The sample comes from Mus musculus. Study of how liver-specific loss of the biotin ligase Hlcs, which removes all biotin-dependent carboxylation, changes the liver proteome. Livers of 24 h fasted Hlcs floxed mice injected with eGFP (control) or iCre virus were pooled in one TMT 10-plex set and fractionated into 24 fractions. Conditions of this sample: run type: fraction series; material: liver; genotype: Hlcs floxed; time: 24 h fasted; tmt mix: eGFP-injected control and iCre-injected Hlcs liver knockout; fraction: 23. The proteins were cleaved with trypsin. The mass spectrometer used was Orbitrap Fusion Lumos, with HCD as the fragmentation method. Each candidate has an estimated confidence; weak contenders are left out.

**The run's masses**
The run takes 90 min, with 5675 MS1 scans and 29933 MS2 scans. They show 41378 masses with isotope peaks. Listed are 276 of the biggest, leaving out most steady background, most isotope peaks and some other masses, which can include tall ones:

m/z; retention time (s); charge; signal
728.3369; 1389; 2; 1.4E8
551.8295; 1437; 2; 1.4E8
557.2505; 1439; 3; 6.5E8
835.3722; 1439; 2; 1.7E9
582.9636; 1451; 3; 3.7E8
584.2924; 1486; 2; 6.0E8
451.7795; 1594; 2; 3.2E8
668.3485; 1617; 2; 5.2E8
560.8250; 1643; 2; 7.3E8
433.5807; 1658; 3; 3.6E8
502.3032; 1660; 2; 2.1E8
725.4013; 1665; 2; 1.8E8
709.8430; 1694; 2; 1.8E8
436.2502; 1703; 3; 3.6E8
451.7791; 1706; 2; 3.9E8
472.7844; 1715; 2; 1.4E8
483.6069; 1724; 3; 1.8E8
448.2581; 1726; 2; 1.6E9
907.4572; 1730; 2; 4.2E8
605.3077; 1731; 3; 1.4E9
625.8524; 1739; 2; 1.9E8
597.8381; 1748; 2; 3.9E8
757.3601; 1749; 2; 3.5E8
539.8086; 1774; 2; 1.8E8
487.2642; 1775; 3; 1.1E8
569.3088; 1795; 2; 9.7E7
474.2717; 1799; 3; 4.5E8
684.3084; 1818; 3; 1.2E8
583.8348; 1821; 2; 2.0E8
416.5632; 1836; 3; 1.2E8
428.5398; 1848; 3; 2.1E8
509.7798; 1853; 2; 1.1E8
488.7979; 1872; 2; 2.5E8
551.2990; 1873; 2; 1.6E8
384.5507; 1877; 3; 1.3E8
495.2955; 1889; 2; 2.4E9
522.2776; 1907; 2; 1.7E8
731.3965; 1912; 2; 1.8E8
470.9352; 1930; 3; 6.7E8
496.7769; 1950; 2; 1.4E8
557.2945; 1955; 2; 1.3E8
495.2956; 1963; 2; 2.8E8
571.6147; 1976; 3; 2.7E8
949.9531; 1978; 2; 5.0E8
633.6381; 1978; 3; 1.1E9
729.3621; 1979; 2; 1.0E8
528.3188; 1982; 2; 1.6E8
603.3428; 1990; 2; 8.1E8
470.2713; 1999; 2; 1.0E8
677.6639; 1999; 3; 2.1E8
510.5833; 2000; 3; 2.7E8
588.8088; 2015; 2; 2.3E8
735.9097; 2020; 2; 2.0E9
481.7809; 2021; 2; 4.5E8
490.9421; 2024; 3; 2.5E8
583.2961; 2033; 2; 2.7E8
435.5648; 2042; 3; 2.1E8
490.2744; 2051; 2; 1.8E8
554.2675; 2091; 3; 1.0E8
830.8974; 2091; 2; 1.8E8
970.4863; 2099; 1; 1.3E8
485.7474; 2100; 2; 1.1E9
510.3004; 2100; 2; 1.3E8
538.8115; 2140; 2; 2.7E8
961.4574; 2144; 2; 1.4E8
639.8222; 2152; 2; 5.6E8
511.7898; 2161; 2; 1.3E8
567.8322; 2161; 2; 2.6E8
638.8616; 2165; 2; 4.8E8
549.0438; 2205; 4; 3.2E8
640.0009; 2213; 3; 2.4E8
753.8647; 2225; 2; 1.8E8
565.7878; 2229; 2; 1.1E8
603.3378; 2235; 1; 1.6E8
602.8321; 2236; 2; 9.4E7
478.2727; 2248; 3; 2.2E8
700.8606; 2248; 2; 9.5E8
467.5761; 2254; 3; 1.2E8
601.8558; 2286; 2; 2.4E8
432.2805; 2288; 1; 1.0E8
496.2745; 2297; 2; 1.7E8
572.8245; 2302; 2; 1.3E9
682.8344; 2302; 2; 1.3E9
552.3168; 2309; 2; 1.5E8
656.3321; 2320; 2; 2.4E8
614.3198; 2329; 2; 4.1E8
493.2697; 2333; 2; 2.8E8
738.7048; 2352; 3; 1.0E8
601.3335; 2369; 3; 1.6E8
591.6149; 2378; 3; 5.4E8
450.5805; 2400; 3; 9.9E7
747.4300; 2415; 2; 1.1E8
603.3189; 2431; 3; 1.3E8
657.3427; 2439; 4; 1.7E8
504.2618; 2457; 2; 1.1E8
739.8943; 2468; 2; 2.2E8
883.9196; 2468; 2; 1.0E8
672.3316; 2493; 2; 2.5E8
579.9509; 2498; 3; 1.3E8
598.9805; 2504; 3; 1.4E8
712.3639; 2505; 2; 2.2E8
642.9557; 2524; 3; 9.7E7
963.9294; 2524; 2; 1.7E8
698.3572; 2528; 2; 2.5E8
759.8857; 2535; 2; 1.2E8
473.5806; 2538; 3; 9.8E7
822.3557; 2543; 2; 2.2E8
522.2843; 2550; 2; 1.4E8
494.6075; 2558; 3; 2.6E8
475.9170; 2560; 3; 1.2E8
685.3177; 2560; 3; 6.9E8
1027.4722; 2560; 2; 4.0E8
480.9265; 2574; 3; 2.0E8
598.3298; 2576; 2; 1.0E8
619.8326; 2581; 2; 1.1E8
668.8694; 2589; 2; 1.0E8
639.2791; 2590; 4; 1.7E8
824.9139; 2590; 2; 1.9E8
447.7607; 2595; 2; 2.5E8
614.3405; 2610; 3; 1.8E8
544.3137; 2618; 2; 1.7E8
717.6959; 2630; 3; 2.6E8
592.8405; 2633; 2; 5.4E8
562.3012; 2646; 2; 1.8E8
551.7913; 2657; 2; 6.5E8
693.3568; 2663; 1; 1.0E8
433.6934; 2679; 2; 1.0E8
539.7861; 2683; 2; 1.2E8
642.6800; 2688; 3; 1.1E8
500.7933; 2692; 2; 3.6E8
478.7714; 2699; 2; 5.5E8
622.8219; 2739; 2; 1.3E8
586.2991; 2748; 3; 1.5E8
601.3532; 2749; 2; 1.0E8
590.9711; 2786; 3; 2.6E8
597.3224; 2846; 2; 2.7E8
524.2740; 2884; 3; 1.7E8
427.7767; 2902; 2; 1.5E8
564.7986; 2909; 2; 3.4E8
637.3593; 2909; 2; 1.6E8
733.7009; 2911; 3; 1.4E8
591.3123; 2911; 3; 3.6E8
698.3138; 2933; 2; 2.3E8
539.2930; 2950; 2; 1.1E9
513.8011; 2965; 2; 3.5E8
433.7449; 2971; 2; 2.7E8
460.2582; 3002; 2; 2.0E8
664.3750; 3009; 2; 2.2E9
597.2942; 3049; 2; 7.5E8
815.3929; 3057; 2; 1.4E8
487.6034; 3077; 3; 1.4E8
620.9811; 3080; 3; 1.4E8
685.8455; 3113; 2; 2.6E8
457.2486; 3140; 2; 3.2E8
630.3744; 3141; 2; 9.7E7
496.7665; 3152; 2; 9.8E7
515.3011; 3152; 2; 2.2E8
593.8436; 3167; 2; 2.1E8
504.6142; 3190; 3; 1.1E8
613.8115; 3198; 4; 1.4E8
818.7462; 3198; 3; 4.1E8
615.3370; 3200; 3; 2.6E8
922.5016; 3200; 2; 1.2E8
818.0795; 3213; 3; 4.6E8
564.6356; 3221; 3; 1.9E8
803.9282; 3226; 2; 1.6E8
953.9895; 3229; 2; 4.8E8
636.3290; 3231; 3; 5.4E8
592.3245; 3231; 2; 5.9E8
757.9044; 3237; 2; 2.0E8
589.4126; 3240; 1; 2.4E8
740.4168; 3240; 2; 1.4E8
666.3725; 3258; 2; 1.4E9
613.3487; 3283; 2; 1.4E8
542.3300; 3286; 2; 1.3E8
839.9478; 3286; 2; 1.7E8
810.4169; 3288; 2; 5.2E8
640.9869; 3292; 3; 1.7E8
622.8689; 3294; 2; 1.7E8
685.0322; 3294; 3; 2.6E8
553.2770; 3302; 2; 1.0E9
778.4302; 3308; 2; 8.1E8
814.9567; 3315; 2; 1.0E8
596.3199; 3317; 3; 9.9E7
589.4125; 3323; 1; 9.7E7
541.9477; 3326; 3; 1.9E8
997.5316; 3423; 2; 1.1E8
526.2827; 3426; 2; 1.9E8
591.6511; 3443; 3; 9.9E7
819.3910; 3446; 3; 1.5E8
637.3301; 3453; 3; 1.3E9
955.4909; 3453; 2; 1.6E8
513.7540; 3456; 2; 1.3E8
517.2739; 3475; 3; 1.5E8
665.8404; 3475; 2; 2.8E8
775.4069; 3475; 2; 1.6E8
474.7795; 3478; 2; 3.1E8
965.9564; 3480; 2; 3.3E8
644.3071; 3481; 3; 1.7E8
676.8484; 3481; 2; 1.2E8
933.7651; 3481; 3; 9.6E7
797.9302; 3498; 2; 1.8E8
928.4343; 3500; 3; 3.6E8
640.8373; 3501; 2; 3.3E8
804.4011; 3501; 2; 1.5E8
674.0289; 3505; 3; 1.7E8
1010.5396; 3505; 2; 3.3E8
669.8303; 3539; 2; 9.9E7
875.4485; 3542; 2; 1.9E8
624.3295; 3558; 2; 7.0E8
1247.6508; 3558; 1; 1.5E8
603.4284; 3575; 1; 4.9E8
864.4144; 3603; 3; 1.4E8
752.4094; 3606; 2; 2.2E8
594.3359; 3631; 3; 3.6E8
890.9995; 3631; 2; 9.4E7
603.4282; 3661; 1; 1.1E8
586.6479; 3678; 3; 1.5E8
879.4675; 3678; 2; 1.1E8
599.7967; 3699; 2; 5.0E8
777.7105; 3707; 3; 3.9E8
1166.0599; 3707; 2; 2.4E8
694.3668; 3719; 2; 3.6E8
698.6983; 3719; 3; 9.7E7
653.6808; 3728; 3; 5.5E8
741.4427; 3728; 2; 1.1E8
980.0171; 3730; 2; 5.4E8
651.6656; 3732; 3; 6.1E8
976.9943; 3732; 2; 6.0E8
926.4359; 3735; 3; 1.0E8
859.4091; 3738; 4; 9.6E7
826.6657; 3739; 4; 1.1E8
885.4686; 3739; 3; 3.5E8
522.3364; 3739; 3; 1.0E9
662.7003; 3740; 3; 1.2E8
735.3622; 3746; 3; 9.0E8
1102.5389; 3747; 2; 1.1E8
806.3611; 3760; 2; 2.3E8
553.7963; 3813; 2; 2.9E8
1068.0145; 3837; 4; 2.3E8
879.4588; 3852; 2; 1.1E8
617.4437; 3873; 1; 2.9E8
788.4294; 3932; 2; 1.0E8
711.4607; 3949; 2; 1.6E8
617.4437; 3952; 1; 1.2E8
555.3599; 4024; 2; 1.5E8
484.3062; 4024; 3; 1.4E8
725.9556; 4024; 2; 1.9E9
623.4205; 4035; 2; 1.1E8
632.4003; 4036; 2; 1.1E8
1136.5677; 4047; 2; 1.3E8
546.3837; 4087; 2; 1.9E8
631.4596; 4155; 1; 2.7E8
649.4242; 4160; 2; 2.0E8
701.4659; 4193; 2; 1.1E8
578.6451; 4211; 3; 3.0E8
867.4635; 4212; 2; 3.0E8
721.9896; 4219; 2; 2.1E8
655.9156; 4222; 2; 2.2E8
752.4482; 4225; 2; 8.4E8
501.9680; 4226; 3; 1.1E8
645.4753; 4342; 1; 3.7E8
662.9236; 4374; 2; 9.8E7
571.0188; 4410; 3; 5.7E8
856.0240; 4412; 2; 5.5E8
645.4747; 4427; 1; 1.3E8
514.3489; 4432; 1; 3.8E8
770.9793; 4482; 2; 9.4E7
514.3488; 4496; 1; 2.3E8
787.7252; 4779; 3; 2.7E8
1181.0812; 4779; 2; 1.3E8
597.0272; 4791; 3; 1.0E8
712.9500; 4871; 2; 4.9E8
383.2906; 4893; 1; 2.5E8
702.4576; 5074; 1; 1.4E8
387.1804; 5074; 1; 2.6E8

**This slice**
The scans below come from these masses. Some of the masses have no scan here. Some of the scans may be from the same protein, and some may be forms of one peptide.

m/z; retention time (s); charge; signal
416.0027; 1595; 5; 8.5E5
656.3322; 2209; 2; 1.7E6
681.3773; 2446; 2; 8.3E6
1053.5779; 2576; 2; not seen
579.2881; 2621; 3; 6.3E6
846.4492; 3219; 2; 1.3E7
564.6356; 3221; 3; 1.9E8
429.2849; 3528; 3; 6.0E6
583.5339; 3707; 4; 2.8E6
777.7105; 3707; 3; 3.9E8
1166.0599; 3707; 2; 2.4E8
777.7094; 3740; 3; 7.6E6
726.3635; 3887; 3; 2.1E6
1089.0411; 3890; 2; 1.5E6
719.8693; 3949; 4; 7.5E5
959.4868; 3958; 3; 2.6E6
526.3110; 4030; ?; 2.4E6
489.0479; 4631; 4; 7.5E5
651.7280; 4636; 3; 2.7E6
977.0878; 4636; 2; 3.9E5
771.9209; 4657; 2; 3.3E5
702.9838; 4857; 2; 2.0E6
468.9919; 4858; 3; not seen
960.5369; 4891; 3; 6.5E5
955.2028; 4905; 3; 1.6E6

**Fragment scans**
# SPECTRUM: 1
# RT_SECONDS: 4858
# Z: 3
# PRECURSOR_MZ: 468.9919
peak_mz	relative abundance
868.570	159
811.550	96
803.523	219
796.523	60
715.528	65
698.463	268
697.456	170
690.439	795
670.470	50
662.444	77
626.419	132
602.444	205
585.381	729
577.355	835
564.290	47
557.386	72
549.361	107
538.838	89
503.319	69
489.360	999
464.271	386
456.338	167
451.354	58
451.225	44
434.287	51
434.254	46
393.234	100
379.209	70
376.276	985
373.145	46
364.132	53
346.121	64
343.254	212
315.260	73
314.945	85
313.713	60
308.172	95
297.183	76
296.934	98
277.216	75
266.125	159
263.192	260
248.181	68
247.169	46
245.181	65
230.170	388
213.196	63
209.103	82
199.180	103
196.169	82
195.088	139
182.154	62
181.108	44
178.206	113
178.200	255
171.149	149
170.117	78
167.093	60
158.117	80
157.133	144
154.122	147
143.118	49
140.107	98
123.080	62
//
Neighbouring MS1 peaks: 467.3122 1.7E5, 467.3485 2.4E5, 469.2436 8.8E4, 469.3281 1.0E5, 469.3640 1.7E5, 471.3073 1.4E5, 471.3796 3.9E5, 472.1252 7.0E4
Likeliest peptide: [TMT6plex]-YAILLLLK[TMT6plex]
Certainty: 50%
Other possibilities: [TMT6plex]-YALLLLLK[TMT6plex] (confidence 50%)
These differ only by I and L, which have the same mass.
Protein: Cytochrome P450 2C29 (Cyp2c29, Q64458) (or a close relative)
Marked peaks under the best match:
230.170	intact tag
245.181	y2++
376.276	y1
393.234	b1
464.271	b2
489.360	y2
549.361	a3
577.355	b3
602.444	y3
662.444	a4
690.439	b4
715.528	y4
803.523	b5

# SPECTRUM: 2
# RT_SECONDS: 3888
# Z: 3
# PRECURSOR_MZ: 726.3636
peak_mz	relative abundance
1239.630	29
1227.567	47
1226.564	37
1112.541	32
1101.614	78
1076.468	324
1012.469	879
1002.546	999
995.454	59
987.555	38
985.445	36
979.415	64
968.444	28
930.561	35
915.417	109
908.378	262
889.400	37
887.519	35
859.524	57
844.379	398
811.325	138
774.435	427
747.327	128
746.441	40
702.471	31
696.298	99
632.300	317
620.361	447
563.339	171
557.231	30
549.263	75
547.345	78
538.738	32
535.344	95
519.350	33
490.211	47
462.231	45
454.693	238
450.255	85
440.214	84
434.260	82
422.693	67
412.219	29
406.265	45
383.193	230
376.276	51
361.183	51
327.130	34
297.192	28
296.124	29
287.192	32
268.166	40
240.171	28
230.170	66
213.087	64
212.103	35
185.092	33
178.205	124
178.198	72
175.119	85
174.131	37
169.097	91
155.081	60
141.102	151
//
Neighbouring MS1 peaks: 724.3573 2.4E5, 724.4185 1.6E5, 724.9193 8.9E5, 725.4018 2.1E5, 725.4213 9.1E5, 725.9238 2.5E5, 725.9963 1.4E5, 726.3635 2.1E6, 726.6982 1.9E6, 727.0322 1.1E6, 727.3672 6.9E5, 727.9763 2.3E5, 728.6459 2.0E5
Likeliest peptide: unidentified

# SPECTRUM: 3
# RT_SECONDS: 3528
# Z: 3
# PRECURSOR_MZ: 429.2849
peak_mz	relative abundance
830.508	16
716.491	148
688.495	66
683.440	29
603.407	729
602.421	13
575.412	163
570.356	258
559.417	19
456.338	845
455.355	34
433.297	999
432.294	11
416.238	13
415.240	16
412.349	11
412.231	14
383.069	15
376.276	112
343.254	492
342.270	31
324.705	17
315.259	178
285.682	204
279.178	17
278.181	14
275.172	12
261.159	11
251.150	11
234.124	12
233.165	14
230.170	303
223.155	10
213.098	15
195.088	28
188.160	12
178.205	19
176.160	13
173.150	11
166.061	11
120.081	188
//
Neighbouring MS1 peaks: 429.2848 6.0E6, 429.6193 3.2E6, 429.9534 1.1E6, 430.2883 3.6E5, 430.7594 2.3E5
Likeliest peptide: [TMT6plex]-IIFLHGK[TMT6plex]
Certainty: 99%
Protein: m7GpppX diphosphatase (Dcps, Q9DAR7)
Marked peaks:
120.081	immonium F
195.088	HG internal
223.155	LH-CO internal
230.170	intact tag
233.165	IF-CO internal
251.150	LH internal
261.159	IF internal
285.682	y3++
315.259	a1
343.254	b1
376.276	y1
433.297	y2
456.338	b2
570.356	y3
575.412	a3
603.407	b3
683.440	y4
688.495	a4
716.491	b4
830.508	y5

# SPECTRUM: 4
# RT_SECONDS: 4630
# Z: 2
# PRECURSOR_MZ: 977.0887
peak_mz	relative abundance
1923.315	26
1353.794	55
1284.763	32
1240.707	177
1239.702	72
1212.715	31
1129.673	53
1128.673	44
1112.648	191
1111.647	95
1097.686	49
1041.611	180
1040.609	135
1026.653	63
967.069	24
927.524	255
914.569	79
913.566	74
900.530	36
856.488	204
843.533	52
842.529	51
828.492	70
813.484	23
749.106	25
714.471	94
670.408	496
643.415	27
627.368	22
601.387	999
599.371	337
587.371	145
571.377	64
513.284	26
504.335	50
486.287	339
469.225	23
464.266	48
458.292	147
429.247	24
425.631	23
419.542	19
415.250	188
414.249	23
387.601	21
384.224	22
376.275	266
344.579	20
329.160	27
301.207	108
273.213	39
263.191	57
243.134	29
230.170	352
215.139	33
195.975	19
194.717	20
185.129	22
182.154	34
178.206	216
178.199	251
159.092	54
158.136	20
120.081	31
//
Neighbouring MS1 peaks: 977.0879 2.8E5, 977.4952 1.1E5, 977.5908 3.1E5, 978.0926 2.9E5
Likeliest peptide: [TMT6plex]-ANAIAWALAQIPQK[TMT6plex]
Certainty: 99%
Protein: UDP-glucuronosyltransferase 2B17 (Ugt2b17, P17717)
Marked peaks:
159.092	immonium W
185.129	AI internal
230.170	intact tag
273.213	a1
301.207	b1
329.160	AWA internal
376.275	y1
384.224	ALAQ internal
415.250	b2
458.292	a3
486.287	b3
504.335	y2
571.377	a4
599.371	b4
601.387	y3
670.408	b5
714.471	y4
828.492	a6
842.529	y5
843.533	y5 iso1
856.488	b6
913.566	y6
914.569	y6 iso1
927.524	b7
1026.653	y7
1040.609	b8
1097.686	y8
1111.647	b9
1239.702	b10

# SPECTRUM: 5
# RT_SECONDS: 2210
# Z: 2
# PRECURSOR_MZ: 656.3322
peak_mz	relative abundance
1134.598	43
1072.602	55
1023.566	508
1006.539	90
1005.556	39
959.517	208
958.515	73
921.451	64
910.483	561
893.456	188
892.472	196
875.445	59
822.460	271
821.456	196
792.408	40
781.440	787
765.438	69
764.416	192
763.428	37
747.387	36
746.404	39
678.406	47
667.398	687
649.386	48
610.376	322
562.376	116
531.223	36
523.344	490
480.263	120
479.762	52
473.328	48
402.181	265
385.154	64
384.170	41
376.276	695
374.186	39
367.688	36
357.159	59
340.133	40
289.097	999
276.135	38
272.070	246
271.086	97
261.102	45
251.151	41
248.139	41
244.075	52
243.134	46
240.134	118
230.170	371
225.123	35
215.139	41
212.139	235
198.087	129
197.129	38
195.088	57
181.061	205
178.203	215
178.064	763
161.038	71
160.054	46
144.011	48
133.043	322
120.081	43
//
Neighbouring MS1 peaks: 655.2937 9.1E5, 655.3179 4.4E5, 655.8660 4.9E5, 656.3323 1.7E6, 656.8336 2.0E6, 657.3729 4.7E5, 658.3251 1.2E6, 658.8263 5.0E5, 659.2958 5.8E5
Likeliest peptide: C[Carbamidomethyl]QLENGSFK[TMT6plex]
Certainty: 99%
Protein: Complement C5 (C5, P06684)
Marked peaks:
120.081	immonium F
133.043	a1
215.139	LE-CO internal
225.123	LE-H2O internal
230.170	intact tag
243.134	LE internal
261.102	a2
271.086	b2-H2O
272.070	b2-NH3
289.097	b2
374.186	a3
376.276	y1
384.170	b3-H2O
385.154	b3-NH3
402.181	b3
523.344	y2
531.223	b4
610.376	y3
649.386	y4-H2O
667.398	y4
763.428	y5-H2O
764.416	y5-NH3
781.440	y5
892.472	y6-H2O
893.456	y6-NH3
910.483	y6
1005.556	y7-H2O
1006.539	y7-NH3
1023.566	y7
1134.598	y8-NH3

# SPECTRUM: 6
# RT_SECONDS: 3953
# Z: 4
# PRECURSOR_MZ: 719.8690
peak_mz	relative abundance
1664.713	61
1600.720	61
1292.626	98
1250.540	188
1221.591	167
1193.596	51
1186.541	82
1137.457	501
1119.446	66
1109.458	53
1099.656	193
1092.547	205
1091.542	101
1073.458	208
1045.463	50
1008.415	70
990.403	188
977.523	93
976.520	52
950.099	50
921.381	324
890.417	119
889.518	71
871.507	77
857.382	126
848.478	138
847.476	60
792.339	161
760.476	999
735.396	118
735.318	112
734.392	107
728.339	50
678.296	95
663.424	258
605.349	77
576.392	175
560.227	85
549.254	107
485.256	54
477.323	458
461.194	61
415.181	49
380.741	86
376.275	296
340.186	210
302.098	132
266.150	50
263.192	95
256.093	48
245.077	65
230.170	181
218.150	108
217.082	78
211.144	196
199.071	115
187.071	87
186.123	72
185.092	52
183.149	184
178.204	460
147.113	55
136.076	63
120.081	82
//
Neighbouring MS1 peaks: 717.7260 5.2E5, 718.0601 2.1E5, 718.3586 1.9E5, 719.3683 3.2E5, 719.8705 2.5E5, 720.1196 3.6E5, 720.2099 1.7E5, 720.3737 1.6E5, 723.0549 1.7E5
Likeliest peptide: [TMT6plex]-M[Oxidation]GDEGGESELLGEDLPLEPSVTK[TMT6plex]
Certainty: 99%
Protein: C-Jun-amino-terminal kinase-interacting protein 4 (Spag9, Q58A65)
Marked peaks:
183.149	LP-CO internal
185.092	PS internal
187.071	EG internal
199.071	ES-H2O internal
211.144	LP internal
217.082	ES internal
230.170	intact tag
245.077	DE internal
302.098	GDE internal
340.186	PLE internal
376.275	y1
380.741	y5++
415.181	LGED internal
477.323	y2
485.256	b3-CH4SO
549.254	b3
576.392	y3
663.424	y4
678.296	b4
728.339	b6-CH4SO
735.318	b5
760.476	y5
792.339	b6
857.382	b7-CH4SO
871.507	y6-H2O
889.518	y6
921.381	b7
990.403	b8-H2O
1008.415	b8
1073.458	b9-CH4SO
1099.656	y8
1109.458	a9
1119.446	b9-H2O
1137.457	b9
1186.541	b10-CH4SO
1250.540	b10
1600.720	b14-CH4SO
1664.713	b14

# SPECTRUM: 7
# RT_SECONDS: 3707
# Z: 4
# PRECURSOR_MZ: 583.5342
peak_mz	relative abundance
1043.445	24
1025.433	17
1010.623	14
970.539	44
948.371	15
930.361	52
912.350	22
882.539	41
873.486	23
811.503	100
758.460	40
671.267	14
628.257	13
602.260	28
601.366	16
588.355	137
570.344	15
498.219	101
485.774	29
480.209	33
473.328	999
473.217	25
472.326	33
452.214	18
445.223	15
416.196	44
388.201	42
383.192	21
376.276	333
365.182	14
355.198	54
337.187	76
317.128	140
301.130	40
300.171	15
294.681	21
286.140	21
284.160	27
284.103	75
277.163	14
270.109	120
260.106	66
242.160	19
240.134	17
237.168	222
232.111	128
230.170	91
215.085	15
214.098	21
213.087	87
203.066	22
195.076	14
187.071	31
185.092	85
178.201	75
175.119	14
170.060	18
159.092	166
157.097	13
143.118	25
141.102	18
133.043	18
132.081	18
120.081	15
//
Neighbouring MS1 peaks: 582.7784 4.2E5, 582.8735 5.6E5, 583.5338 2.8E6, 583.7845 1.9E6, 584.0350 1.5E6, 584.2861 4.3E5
Likeliest peptide: C[Carbamidomethyl]VGVGESDGSIWNPDGIDPK[TMT6plex]
Certainty: 99%
Protein: Glutamate dehydrogenase 1, mitochondrial (Glud1, P26443)
Marked peaks:
133.043	a1
157.097	VG internal
159.092	immonium W
185.092	PD-CO internal
187.071	GE internal
203.066	SD internal
213.087	PD internal
230.170	intact tag
232.111	a2
237.168	y2++
260.106	b2
270.109	PDG internal
286.140	VGE internal
294.681	y3++
300.171	IW internal
301.130	WN internal
317.128	b3
376.276	y1
383.192	PDGI internal
388.201	a4
416.196	b4
445.223	a5
473.217	b5
473.328	y2
485.774	y7++
498.219	PDGID internal
570.344	y3-H2O
588.355	y3
602.260	b6
758.460	y5
873.486	y6
930.361	b10-H2O
948.371	b10
970.539	y7
1043.445	b11-H2O

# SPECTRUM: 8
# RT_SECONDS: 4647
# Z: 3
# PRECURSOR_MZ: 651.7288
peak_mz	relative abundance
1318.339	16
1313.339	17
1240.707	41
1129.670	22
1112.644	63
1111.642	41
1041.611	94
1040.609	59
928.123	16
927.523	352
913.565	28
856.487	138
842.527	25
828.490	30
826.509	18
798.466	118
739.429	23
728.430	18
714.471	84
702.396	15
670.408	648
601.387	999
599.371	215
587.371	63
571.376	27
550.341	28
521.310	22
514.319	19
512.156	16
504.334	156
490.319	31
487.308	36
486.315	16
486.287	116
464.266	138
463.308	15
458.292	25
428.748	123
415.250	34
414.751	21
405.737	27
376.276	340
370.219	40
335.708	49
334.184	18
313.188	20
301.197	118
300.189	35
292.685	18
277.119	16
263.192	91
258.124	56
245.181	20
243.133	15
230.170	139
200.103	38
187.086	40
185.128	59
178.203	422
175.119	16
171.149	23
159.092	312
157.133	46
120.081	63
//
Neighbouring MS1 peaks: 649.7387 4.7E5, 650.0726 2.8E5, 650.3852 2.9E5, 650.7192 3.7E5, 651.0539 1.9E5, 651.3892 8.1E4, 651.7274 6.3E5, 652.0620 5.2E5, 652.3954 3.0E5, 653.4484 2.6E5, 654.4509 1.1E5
Same neutral mass as scan 4, in a different charge state and at about the same time. Shared peaks include that scan's b8, b9, y1, y2, y3, y4, y5 and y6.
Likeliest peptide: [TMT6plex]-ANAIAWALAQIPQK[TMT6plex]
Certainty: 99%
Protein: UDP-glucuronosyltransferase 2B17 (Ugt2b17, P17717)
Marked peaks:
157.133	AI-CO internal
159.092	immonium W
185.128	AI internal
200.103	AQ internal
230.170	intact tag
258.124	AW internal
292.685	y3-NH3++
301.197	y3++
313.188	LAQ internal
376.276	y1
415.250	b2
458.292	a3
486.287	b3
487.308	y2-NH3
504.334	y2
571.376	a4
599.371	b4
601.387	y3
670.408	b5
714.471	y4
828.490	a6
842.527	y5
856.487	b6
913.565	y6
927.523	b7
1040.609	b8
1111.642	b9

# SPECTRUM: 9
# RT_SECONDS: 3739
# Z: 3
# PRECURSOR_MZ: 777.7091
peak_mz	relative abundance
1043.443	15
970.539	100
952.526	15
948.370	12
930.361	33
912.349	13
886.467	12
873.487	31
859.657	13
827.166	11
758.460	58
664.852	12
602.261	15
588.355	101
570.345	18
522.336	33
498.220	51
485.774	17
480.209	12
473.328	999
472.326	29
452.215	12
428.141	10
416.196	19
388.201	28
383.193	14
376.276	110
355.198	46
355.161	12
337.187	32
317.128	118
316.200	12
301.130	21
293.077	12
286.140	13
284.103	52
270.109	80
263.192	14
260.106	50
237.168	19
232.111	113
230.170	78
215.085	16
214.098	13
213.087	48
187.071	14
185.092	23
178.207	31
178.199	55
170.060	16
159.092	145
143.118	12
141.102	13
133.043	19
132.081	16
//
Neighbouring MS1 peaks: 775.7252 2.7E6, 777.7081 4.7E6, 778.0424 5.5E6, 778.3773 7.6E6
The same neutral mass as scan 7, in a different charge state. Recurring here: that scan's y1, y2, y2++, y3, y5, y6, y7 and y7++.
Likeliest peptide: C[Carbamidomethyl]VGVGESDGSIWNPDGIDPK[TMT6plex]
Certainty: 99%
Protein: Glutamate dehydrogenase 1, mitochondrial (Glud1, P26443)
Marked peaks:
133.043	a1
159.092	immonium W
185.092	PD-CO internal
187.071	GE internal
213.087	PD internal
230.170	intact tag
232.111	a2
237.168	y2++
260.106	b2
270.109	PDG internal
286.140	VGE internal
301.130	WN internal
317.128	b3
376.276	y1
383.193	PDGI internal
388.201	a4
416.196	b4
473.328	y2
485.774	y7++
498.220	PDGID internal
570.345	y3-H2O
588.355	y3
602.261	b6
758.460	y5
873.487	y6
930.361	b10-H2O
948.370	b10
952.526	y7-H2O
970.539	y7
1043.443	b11-H2O

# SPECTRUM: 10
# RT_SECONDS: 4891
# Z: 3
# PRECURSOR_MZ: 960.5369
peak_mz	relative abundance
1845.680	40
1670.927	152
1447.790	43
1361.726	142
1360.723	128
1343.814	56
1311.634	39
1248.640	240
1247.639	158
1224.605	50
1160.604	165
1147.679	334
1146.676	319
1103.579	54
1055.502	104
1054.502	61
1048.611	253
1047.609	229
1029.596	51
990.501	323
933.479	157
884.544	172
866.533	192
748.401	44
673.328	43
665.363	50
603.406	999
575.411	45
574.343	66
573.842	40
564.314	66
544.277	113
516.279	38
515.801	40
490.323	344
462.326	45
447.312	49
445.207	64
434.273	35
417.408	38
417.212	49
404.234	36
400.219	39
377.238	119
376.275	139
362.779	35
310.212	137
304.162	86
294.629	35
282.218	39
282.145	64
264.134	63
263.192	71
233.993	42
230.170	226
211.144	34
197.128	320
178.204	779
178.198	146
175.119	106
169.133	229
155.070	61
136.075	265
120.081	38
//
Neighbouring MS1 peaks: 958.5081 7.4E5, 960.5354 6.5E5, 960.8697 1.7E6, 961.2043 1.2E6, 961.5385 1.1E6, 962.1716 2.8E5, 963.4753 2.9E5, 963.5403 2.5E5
Likeliest peptide: [TMT6plex]-FLLPPSYVPVILSGLGGQM[Oxidation]TFIER
Certainty: 99%
Protein: UDP-glucuronosyltransferase 2B17 (Ugt2b17, P17717)
Marked peaks:
120.081	immonium F
136.075	immonium Y
175.119	y1
230.170	intact tag
264.134	PPS-H2O internal
282.145	PPS internal
304.162	y2
310.212	PVI internal
377.238	b1
400.219	y3-NH3
445.207	PPSY internal
462.326	a2
490.323	b2
544.277	PPSYV internal
564.314	y4
575.411	a3
603.406	b3
665.363	y5
748.401	y6-CH4SO
866.533	b6-H2O
884.544	b6
933.479	y8-CH4SO
990.501	y9-CH4SO
1029.596	b7-H2O
1047.609	b7
1048.611	b7 iso1
1054.502	y9
1103.579	y10-CH4SO
1146.676	b8
1147.679	b8 iso1
1160.604	y11-CH4SO
1224.605	y11
1247.639	y12-CH4SO
1248.640	y12-CH4SO iso1
1311.634	y12
1360.723	y13-CH4SO
1361.726	y13-CH4SO iso1

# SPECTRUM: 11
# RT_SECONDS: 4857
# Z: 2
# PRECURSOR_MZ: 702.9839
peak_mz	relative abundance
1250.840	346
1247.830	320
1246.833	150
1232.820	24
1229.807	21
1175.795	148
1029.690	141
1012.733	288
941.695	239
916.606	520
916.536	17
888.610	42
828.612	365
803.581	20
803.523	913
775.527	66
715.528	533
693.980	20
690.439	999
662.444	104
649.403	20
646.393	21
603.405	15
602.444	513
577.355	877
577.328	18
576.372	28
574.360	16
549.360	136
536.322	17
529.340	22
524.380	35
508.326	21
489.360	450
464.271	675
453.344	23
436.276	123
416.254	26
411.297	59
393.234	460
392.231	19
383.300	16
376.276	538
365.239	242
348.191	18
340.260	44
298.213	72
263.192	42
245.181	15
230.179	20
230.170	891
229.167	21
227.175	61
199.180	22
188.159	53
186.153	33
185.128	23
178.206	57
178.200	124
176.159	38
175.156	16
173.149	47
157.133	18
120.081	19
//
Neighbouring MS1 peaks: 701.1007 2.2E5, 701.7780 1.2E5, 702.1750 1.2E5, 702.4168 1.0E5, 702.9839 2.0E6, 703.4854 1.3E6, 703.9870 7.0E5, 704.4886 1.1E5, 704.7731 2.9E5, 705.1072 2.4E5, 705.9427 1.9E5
Likeliest peptide: [TMT6plex]-YAILLLLK[TMT6plex]
Certainty: 50%
Other possibilities: [TMT6plex]-YALLLLLK[TMT6plex] (confidence 50%)
These differ only by I and L, which have the same mass.
Protein: Cytochrome P450 2C29 (Cyp2c29, Q64458) (or a close relative)
Marked peaks under the best match:
157.133	AI-CO internal
185.128	AI internal
199.180	IL-CO internal
227.175	IL internal
230.170	intact tag
298.213	AIL internal
340.260	ILL internal
365.239	a1
376.276	y1
393.234	b1
411.297	AILL internal
436.276	a2
453.344	ILLL internal
464.271	b2
489.360	y2
549.360	a3
577.355	b3
602.444	y3
662.444	a4
690.439	b4
693.980	precursor-H2O++
715.528	y4
775.527	a5
803.523	b5
828.612	y5
888.610	a6
916.606	b6
941.695	y6
1012.733	y7
1029.690	b7

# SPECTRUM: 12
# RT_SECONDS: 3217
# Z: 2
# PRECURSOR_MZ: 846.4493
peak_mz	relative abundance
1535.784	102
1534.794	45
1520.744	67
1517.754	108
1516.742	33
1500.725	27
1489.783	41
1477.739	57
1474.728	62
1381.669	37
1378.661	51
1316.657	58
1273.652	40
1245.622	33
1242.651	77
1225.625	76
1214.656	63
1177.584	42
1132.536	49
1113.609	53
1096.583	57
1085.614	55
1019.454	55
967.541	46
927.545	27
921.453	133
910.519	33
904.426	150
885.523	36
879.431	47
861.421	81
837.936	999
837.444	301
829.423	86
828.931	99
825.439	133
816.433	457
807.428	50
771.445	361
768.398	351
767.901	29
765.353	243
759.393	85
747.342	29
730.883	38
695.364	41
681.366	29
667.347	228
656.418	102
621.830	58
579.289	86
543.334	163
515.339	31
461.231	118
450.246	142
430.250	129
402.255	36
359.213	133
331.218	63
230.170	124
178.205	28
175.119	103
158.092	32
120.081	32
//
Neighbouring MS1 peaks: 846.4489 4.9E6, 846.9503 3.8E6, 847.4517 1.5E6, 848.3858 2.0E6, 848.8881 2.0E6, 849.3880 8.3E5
Likeliest peptide: [TMT6plex]-EALIDRGEEFAGR
Certainty: 99%
Protein: Cytochrome P450 2C29 (Cyp2c29, Q64458)
Marked peaks:
120.081	immonium F
158.092	y1-NH3
175.119	y1
230.170	intact tag
331.218	a1
359.213	b1
402.255	a2
430.250	b2
450.246	y4
461.231	y8++
515.339	a3
543.334	b3
579.289	y5
621.830	b9++
656.418	b4
667.347	y12++
695.364	b10++
730.883	b11++
747.342	y7-H2O
759.393	b12++
765.353	y7
771.445	b5
837.444	precursor-H2O++
837.936	precursor-NH3++
904.426	y8-NH3
910.519	b6-NH3
921.453	y8
927.545	b6
967.541	b7-NH3
1019.454	y9-NH3
1085.614	a8
1096.583	b8-NH3
1113.609	b8
1132.536	y10-NH3
1214.656	a9
1225.625	b9-NH3
1242.651	b9
1245.622	y11-NH3
1316.657	y12-NH3

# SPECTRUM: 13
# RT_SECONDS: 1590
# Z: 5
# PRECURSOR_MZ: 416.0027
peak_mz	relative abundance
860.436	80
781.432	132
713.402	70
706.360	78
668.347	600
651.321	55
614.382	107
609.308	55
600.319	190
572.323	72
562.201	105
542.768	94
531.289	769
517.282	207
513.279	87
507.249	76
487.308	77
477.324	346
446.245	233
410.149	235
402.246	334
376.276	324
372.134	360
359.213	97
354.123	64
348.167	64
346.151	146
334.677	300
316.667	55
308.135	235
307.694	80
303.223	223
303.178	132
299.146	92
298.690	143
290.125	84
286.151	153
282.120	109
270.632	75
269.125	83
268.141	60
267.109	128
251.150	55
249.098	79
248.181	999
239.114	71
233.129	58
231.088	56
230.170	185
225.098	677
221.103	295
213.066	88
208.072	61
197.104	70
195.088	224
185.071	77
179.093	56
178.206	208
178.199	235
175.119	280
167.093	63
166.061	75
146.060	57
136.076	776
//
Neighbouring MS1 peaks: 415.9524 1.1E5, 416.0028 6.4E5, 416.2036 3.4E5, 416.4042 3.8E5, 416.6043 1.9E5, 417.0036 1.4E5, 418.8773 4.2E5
Likeliest peptide: [TMT6plex]-SHM[Oxidation]PYTDAM[Oxidation]IHEVQR
Certainty: 90%
Protein: Cytochrome P450 2C29 (Cyp2c29, Q64458) (or a close relative)
Marked peaks:
136.076	immonium Y
175.119	y1
230.170	intact tag
286.151	y2-NH3
303.178	y2
334.677	y5++
402.246	y3
513.279	y4-H2O
531.289	y4
651.321	y5-NH3
668.347	y5
781.432	y6

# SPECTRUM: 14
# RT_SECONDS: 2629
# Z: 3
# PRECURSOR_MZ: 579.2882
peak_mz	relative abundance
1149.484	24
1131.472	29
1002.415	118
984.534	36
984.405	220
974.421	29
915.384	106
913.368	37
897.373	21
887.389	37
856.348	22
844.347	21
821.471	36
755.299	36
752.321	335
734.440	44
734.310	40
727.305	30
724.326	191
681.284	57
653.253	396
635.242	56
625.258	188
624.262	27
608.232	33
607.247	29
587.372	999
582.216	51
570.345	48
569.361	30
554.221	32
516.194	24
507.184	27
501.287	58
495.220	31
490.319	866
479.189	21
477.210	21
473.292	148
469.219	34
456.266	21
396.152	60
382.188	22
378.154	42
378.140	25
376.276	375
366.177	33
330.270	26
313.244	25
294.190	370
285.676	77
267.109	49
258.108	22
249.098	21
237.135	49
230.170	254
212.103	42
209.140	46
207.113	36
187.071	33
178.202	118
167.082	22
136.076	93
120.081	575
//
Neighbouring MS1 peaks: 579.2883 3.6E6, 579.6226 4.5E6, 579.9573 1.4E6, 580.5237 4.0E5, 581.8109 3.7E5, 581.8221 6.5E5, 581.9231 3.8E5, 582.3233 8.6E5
Likeliest peptide: AGEEEHVYSFPNK[TMT6plex]
Certainty: 99%
Protein: Paxillin (Pxn, Q8VI36)
Marked peaks:
120.081	immonium F
136.076	immonium Y
187.071	GE internal
209.140	HV-CO internal
212.103	PN internal
230.170	intact tag
237.135	HV internal
249.098	EH-H2O internal
258.108	b3
267.109	EH internal
285.676	y3-NH3++
294.190	y3++
366.177	EHV internal
376.276	y1
378.140	EEH-H2O internal
396.152	EEH internal
473.292	y2-NH3
490.319	y2
495.220	EEHV internal
516.194	b5
569.361	y3-H2O
570.345	y3-NH3
587.372	y3
625.258	a6
635.242	b6-H2O
653.253	b6
724.326	a7
734.310	b7-H2O
734.440	y4
752.321	b7
821.471	y5
887.389	a8
897.373	b8-H2O
915.384	b8
974.421	a9
984.405	b9-H2O
984.534	y6
1002.415	b9
1131.472	b10-H2O
1149.484	b10

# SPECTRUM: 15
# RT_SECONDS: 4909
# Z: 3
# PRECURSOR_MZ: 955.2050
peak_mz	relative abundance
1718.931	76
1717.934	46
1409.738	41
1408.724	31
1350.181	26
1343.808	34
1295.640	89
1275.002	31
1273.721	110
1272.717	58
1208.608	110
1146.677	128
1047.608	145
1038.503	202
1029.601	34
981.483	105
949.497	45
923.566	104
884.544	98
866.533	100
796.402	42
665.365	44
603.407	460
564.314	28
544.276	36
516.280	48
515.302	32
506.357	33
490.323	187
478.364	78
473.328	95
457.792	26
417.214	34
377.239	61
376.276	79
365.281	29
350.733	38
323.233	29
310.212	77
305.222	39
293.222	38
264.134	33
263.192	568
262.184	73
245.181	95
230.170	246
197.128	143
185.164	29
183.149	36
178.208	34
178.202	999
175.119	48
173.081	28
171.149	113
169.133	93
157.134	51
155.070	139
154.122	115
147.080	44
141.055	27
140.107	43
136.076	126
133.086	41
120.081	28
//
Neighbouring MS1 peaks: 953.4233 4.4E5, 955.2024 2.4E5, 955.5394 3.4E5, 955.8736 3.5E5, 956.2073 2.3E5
Against scan 10, this peptide measures about 16.00 Da lighter. Recurring here: that scan's b2, b3, b6, b7, b8, y1, y4 and y5. Shifted by that mass: scan 10's y9 to 1038.503, y11 to 1208.608, y12 to 1295.640.
Likeliest peptide: [TMT6plex]-FLLPPSYVPVILSGLGGQMTFIER
Certainty: 99%
Protein: UDP-glucuronosyltransferase 2B17 (Ugt2b17, P17717)
Marked peaks:
120.081	immonium F
136.076	immonium Y
175.119	y1
230.170	intact tag
310.212	PVI internal
377.239	b1
490.323	b2
544.276	PPSYV internal
564.314	y4
603.407	b3
665.365	y5
796.402	y6
866.533	b6-H2O
884.544	b6
981.483	y8
1029.601	b7-H2O
1038.503	y9
1047.608	b7
1146.677	b8
1208.608	y11
1295.640	y12
1408.724	y13
1409.738	y13 iso1
1717.934	y16
1718.931	y16 iso1

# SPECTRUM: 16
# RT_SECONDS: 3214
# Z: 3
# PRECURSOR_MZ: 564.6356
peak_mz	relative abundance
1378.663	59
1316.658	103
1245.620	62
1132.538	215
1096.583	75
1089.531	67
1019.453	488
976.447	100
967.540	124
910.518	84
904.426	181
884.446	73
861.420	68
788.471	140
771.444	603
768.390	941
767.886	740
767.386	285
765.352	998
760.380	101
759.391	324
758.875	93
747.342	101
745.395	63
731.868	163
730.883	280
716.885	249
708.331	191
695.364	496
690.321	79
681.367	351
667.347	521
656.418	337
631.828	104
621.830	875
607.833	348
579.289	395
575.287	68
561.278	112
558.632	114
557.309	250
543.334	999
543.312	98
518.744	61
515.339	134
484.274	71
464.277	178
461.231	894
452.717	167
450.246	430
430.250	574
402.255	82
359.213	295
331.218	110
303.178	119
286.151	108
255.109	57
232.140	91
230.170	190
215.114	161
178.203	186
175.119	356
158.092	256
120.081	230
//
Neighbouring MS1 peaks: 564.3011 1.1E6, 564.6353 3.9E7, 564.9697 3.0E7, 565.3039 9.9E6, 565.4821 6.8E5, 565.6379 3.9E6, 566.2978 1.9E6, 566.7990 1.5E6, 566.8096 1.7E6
Same neutral mass as scan 12, at another charge and at about the same time. Recurring here: that scan's b11++, b12++, y1, y4, y5, y7, y8++ and y12++.
Likeliest peptide: [TMT6plex]-EALIDRGEEFAGR
Certainty: 99%
Protein: Cytochrome P450 2C29 (Cyp2c29, Q64458)
Marked peaks:
120.081	immonium F
158.092	y1-NH3
175.119	y1
215.114	y2-NH3
230.170	intact tag
232.140	y2
286.151	y3-NH3
303.178	y3
331.218	a1
359.213	b1
402.255	a2
430.250	b2
450.246	y4
452.717	y8-NH3++
461.231	y8++
464.277	b6++
484.274	b7-NH3++
515.339	a3
518.744	y9++
543.334	b3
557.309	b8++
558.632	precursor-H2O+++
561.278	y5-H2O
575.287	y10++
579.289	y5
621.830	b9++
631.828	y11++
656.418	b4
667.347	y12++
690.321	y6-H2O
695.364	b10++
708.331	y6
730.883	b11++
747.342	y7-H2O
759.391	b12++
765.352	y7
771.444	b5
904.426	y8-NH3
910.518	b6-NH3
967.540	b7-NH3
1019.453	y9-NH3
1096.583	b8-NH3
1132.538	y10-NH3
1245.620	y11-NH3
1316.658	y12-NH3

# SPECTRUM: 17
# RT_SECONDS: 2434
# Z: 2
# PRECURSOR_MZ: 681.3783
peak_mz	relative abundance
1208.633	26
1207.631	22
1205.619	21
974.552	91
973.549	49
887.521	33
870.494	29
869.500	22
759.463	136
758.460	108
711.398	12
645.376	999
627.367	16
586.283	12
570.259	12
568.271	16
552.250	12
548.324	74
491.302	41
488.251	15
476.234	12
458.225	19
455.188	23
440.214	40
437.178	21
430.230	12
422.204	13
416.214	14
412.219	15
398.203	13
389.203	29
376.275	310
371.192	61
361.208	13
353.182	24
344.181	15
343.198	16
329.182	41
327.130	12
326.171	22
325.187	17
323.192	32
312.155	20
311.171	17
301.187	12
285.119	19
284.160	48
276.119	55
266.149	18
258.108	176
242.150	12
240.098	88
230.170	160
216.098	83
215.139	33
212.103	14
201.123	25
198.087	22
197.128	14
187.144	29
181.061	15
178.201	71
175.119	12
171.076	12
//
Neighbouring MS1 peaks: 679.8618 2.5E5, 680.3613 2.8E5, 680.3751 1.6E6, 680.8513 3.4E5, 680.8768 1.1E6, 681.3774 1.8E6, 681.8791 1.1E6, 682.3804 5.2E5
Likeliest peptide: SSTLSQLPGDK[TMT6plex]
Certainty: 99%
Protein: C-Jun-amino-terminal kinase-interacting protein 4 (Spag9, Q58A65)
Marked peaks:
187.144	TL-CO internal
197.128	TL-H2O internal
198.087	SQ-H2O internal
201.123	LS internal
215.139	TL internal
216.098	SQ internal
230.170	intact tag
242.150	QL internal
258.108	b3-H2O
276.119	b3
311.171	LSQ-H2O internal
329.182	LSQ internal
361.208	a4
371.192	b4-H2O
376.275	y1
389.203	b4
430.230	TLSQ internal
458.225	b5-H2O
476.234	b5
491.302	y2
548.324	y3
586.283	b6-H2O
627.367	y4-H2O
645.376	y4
758.460	y5
869.500	y6-NH3
973.549	y7

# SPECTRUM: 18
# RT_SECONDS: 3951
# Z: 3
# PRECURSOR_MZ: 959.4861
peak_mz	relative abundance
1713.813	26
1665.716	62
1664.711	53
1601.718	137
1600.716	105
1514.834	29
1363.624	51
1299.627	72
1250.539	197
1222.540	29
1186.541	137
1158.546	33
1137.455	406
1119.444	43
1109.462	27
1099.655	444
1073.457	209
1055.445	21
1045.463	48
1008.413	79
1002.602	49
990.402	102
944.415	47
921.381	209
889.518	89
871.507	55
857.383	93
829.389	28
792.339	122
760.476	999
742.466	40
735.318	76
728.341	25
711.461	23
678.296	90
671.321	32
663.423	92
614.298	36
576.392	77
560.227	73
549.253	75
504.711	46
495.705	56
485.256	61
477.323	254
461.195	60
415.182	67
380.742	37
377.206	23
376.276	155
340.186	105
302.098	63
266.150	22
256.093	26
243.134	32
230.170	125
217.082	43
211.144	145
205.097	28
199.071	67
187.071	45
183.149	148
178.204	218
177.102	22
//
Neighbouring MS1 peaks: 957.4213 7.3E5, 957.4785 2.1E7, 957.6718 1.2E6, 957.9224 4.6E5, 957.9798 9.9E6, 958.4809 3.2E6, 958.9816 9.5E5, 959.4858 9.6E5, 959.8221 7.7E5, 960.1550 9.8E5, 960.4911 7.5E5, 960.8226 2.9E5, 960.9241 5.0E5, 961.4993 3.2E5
The same neutral mass as scan 6, in a different charge state and at about the same time. The peaks in common include scan 6's y1, y2, y3, y4, y5, y5++, y6 and y8.
Likeliest peptide: [TMT6plex]-M[Oxidation]GDEGGESELLGEDLPLEPSVTK[TMT6plex]
Certainty: 99%
Protein: C-Jun-amino-terminal kinase-interacting protein 4 (Spag9, Q58A65)
Marked peaks:
183.149	LP-CO internal
187.071	EG internal
199.071	ES-H2O internal
211.144	LP internal
217.082	ES internal
230.170	intact tag
243.134	EL internal
302.098	GDE internal
340.186	PLE internal
376.276	y1
377.206	b1
380.742	y5++
415.182	LGED internal
477.323	y2
485.256	b3-CH4SO
549.253	b3
576.392	y3
614.298	b4-CH4SO
663.423	y4
671.321	b5-CH4SO
678.296	b4
728.341	b6-CH4SO
735.318	b5
742.466	y5-H2O
760.476	y5
792.339	b6
857.383	b7-CH4SO
871.507	y6-H2O
889.518	y6
921.381	b7
944.415	b8-CH4SO
990.402	b8-H2O
1002.602	y7
1008.413	b8
1073.457	b9-CH4SO
1099.655	y8
1109.462	a9
1119.444	b9-H2O
1137.455	b9
1186.541	b10-CH4SO
1222.540	a10
1250.539	b10
1299.627	b11-CH4SO
1363.624	b11
1600.716	b14-CH4SO
1601.718	b14-CH4SO iso1
1664.711	b14
1665.716	b14 iso1

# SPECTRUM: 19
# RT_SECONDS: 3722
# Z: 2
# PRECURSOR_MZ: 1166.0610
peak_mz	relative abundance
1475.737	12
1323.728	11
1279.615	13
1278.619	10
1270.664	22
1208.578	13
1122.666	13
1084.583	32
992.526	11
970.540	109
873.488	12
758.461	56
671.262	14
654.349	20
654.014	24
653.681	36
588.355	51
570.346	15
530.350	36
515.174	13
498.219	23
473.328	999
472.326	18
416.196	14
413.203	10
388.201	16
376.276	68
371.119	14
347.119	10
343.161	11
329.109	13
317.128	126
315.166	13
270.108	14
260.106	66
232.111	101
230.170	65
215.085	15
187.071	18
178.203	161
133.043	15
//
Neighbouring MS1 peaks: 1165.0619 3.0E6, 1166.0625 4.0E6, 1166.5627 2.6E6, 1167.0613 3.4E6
The same neutral mass as scan 7, at another charge and at about the same time. Shared peaks include that scan's b3, b4, y1, y2, y3, y5, y6 and y7.
Likeliest peptide: C[Carbamidomethyl]VGVGESDGSIWNPDGIDPK[TMT6plex]
Certainty: 99%
Protein: Glutamate dehydrogenase 1, mitochondrial (Glud1, P26443)
Marked peaks:
133.043	a1
187.071	GE internal
230.170	intact tag
232.111	a2
260.106	b2
270.108	PDG internal
317.128	b3
343.161	GVGE internal
347.119	SDGS internal
376.276	y1
388.201	a4
416.196	b4
473.328	y2
498.219	PDGID internal
570.346	y3-H2O
588.355	y3
758.461	y5
873.488	y6
970.540	y7
1084.583	y8
1270.664	y9

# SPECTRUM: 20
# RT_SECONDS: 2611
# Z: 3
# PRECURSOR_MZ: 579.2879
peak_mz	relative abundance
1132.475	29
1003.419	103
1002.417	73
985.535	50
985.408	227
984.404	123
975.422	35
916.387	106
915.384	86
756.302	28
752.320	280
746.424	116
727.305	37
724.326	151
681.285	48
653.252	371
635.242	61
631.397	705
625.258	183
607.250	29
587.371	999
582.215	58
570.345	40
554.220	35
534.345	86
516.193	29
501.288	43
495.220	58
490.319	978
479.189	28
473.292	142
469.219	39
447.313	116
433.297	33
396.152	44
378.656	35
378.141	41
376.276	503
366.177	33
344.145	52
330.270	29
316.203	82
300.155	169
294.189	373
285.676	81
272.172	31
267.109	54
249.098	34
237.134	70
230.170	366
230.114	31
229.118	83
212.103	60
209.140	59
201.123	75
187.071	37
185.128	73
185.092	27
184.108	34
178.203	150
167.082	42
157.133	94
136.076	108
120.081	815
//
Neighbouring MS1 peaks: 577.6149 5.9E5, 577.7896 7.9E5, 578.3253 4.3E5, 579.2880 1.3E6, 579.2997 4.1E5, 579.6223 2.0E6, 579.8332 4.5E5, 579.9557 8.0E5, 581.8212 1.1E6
Same precursor as scan 14 and at about the same time. Shared peaks include that scan's b6, b7, b8, b9, y1, y2, y3 and y3++.
Likeliest peptide: AGEEEHVYSFPNK[TMT6plex]
Certainty: 99%
Protein: Paxillin (Pxn, Q8VI36)
Marked peaks:
120.081	immonium F
136.076	immonium Y
184.108	PN-CO internal
187.071	GE internal
209.140	HV-CO internal
212.103	PN internal
230.114	a3
230.170	intact tag
237.134	HV internal
249.098	EH-H2O internal
267.109	EH internal
285.676	y3-NH3++
294.189	y3++
366.177	EHV internal
376.276	y1
378.141	EEH-H2O internal
396.152	EEH internal
473.292	y2-NH3
490.319	y2
495.220	EEHV internal
516.193	b5
570.345	y3-NH3
587.371	y3
625.258	a6
635.242	b6-H2O
653.252	b6
724.326	a7
752.320	b7
915.384	b8
984.404	b9-H2O
1002.417	b9

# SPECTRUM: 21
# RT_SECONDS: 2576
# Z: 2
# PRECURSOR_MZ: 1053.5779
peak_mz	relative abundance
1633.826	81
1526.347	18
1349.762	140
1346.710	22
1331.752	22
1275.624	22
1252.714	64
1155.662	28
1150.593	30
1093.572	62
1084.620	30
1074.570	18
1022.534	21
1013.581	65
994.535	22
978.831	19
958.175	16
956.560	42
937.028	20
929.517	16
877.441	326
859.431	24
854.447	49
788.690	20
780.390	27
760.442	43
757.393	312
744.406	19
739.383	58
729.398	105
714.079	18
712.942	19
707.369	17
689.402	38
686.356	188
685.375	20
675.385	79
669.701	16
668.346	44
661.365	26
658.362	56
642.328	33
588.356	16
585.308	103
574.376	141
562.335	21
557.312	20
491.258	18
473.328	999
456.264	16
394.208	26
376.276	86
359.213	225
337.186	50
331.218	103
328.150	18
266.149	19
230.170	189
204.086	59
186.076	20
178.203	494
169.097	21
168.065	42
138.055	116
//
Likeliest peptide: [TMT6plex]-EPETAPPAAGPVATDPK[TMT6plex]
Certainty: 99%
Protein: UPF0235 protein C15orf40 homolog (Q9CRC3)
Marked peaks:
169.097	AP internal
230.170	intact tag
266.149	APP internal
328.150	PET internal
331.218	a1
337.186	APPA internal
359.213	b1
376.276	y1
394.208	PPAAG internal
456.264	b2
473.328	y2
491.258	PPAAGP internal
557.312	a3
585.308	b3
588.356	y3
658.362	a4
668.346	b4-H2O
675.385	y12++
686.356	b4
689.402	y4
729.398	a5
739.383	b5-H2O
757.393	b5
760.442	y5
854.447	b6
956.560	y7
994.535	a8
1013.581	y8
1022.534	b8
1084.620	y9
1093.572	b9
1150.593	b10
1155.662	y10
1252.714	y11
1331.752	y12-H2O
1346.710	b12
1349.762	y12
1633.826	b15

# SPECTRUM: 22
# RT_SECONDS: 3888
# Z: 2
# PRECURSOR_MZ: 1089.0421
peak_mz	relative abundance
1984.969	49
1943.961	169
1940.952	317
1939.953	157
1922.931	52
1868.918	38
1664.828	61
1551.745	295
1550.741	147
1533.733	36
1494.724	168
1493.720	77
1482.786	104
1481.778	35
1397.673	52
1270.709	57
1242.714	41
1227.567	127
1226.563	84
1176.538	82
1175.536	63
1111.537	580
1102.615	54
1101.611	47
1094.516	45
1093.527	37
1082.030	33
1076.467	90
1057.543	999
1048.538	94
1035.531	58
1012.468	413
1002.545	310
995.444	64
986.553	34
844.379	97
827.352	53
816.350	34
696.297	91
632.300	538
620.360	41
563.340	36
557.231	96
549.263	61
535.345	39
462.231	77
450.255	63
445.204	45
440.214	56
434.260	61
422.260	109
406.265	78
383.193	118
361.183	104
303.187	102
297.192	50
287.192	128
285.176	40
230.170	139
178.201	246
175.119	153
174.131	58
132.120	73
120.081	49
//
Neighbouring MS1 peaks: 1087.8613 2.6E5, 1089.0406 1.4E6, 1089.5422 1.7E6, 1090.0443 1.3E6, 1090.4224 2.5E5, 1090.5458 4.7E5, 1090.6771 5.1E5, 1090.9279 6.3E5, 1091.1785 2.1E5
Likeliest peptide: not identified

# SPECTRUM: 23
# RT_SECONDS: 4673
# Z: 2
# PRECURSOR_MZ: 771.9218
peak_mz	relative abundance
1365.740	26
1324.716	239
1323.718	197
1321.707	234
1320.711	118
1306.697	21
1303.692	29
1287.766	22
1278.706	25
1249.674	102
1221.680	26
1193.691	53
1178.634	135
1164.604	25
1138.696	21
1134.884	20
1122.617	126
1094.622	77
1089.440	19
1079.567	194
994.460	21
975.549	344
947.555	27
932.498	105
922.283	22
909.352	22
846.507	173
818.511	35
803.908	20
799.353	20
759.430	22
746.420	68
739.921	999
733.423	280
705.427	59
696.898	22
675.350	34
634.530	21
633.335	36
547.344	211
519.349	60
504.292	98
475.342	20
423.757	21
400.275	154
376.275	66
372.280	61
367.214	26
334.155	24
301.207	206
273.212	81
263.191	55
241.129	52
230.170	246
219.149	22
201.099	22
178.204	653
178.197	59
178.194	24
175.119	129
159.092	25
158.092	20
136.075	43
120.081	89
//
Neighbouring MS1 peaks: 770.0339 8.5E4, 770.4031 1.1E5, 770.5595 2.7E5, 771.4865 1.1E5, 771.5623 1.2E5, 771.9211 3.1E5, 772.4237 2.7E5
Likeliest peptide: [TMT6plex]-AVFWIEFVM[Oxidation]R
Certainty: 98%
Protein: UDP-glucuronosyltransferase 2B17 (Ugt2b17, P17717) (or a close relative)
Marked peaks:
120.081	immonium F
158.092	y1-NH3
159.092	immonium W
175.119	y1
230.170	intact tag
273.212	a1
301.207	b1
372.280	a2
400.275	b2
504.292	y4-CH4SO
519.349	a3
547.344	b3
633.335	y5-CH4SO
705.427	a4
733.423	b4
739.921	precursor-CH4SO++
746.420	y6-CH4SO
818.511	a5
846.507	b5
932.498	y7-CH4SO
947.555	a6
975.549	b6
1079.567	y8-CH4SO
1094.622	a7
1122.617	b7
1178.634	y9-CH4SO
1193.691	a8
1221.680	b8

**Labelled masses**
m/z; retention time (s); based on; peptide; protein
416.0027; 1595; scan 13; [TMT6plex]-SHM[Oxidation]PYTDAM[Oxidation]IHEVQR; Cyp2c29 (or a close relative)
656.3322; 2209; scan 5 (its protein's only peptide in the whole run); C[Carbamidomethyl]QLENGSFK[TMT6plex]; C5 (rests on one peptide)
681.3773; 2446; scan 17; SSTLSQLPGDK[TMT6plex]; Spag9
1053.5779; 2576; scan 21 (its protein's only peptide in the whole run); [TMT6plex]-EPETAPPAAGPVATDPK[TMT6plex]; UPF0235 protein C15orf40 homolog (Q9CRC3) (rests on one peptide)
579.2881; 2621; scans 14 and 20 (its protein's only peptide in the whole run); AGEEEHVYSFPNK[TMT6plex]; Pxn (rests on one peptide)
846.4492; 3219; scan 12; [TMT6plex]-EALIDRGEEFAGR; Cyp2c29
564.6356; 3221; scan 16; [TMT6plex]-EALIDRGEEFAGR; Cyp2c29
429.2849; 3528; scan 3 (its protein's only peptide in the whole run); [TMT6plex]-IIFLHGK[TMT6plex]; Dcps (rests on one peptide)
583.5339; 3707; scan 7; C[Carbamidomethyl]VGVGESDGSIWNPDGIDPK[TMT6plex]; Glud1
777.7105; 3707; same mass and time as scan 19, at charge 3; C[Carbamidomethyl]VGVGESDGSIWNPDGIDPK[TMT6plex]; Glud1
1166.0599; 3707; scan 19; C[Carbamidomethyl]VGVGESDGSIWNPDGIDPK[TMT6plex]; Glud1
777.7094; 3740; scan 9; C[Carbamidomethyl]VGVGESDGSIWNPDGIDPK[TMT6plex]; Glud1
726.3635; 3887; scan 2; not assigned; -
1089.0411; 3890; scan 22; not assigned; -
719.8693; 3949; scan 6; [TMT6plex]-M[Oxidation]GDEGGESELLGEDLPLEPSVTK[TMT6plex]; Spag9
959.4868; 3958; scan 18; [TMT6plex]-M[Oxidation]GDEGGESELLGEDLPLEPSVTK[TMT6plex]; Spag9
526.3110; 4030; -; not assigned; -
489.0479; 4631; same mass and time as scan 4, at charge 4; [TMT6plex]-ANAIAWALAQIPQK[TMT6plex]; Ugt2b17
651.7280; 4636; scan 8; [TMT6plex]-ANAIAWALAQIPQK[TMT6plex]; Ugt2b17
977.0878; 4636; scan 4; [TMT6plex]-ANAIAWALAQIPQK[TMT6plex]; Ugt2b17
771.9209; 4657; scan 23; [TMT6plex]-AVFWIEFVM[Oxidation]R; Ugt2b17 (or a close relative)
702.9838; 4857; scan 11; [TMT6plex]-YAILLLLK[TMT6plex] (I or L uncertain); Cyp2c29 (or a close relative)
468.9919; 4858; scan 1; [TMT6plex]-YAILLLLK[TMT6plex] (I or L uncertain); Cyp2c29 (or a close relative)
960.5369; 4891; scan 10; [TMT6plex]-FLLPPSYVPVILSGLGGQM[Oxidation]TFIER; Ugt2b17
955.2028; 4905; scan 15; [TMT6plex]-FLLPPSYVPVILSGLGGQMTFIER; Ugt2b17

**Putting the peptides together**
- Scans 1, 11, 12, 13 and 16: 3 peptides of Cytochrome P450 2C29 (Cyp2c29, Q64458). These scans cover residues 85-97, 308-315 and 343-357 of its 490 residues. 2 of the peptides could also come from a close relative.
- Scans 4, 8, 10, 15 and 23: 3 peptides of UDP-glucuronosyltransferase 2B17 (Ugt2b17, P17717). These scans cover residues 188-211, 322-335 and 461-470 of its 530 residues. 1 of the peptides could also come from a close relative.
- Scans 6, 17 and 18: 2 peptides of C-Jun-amino-terminal kinase-interacting protein 4 (Spag9, Q58A65). These scans cover residues 593-603 and 1283-1305 of its 1321 residues.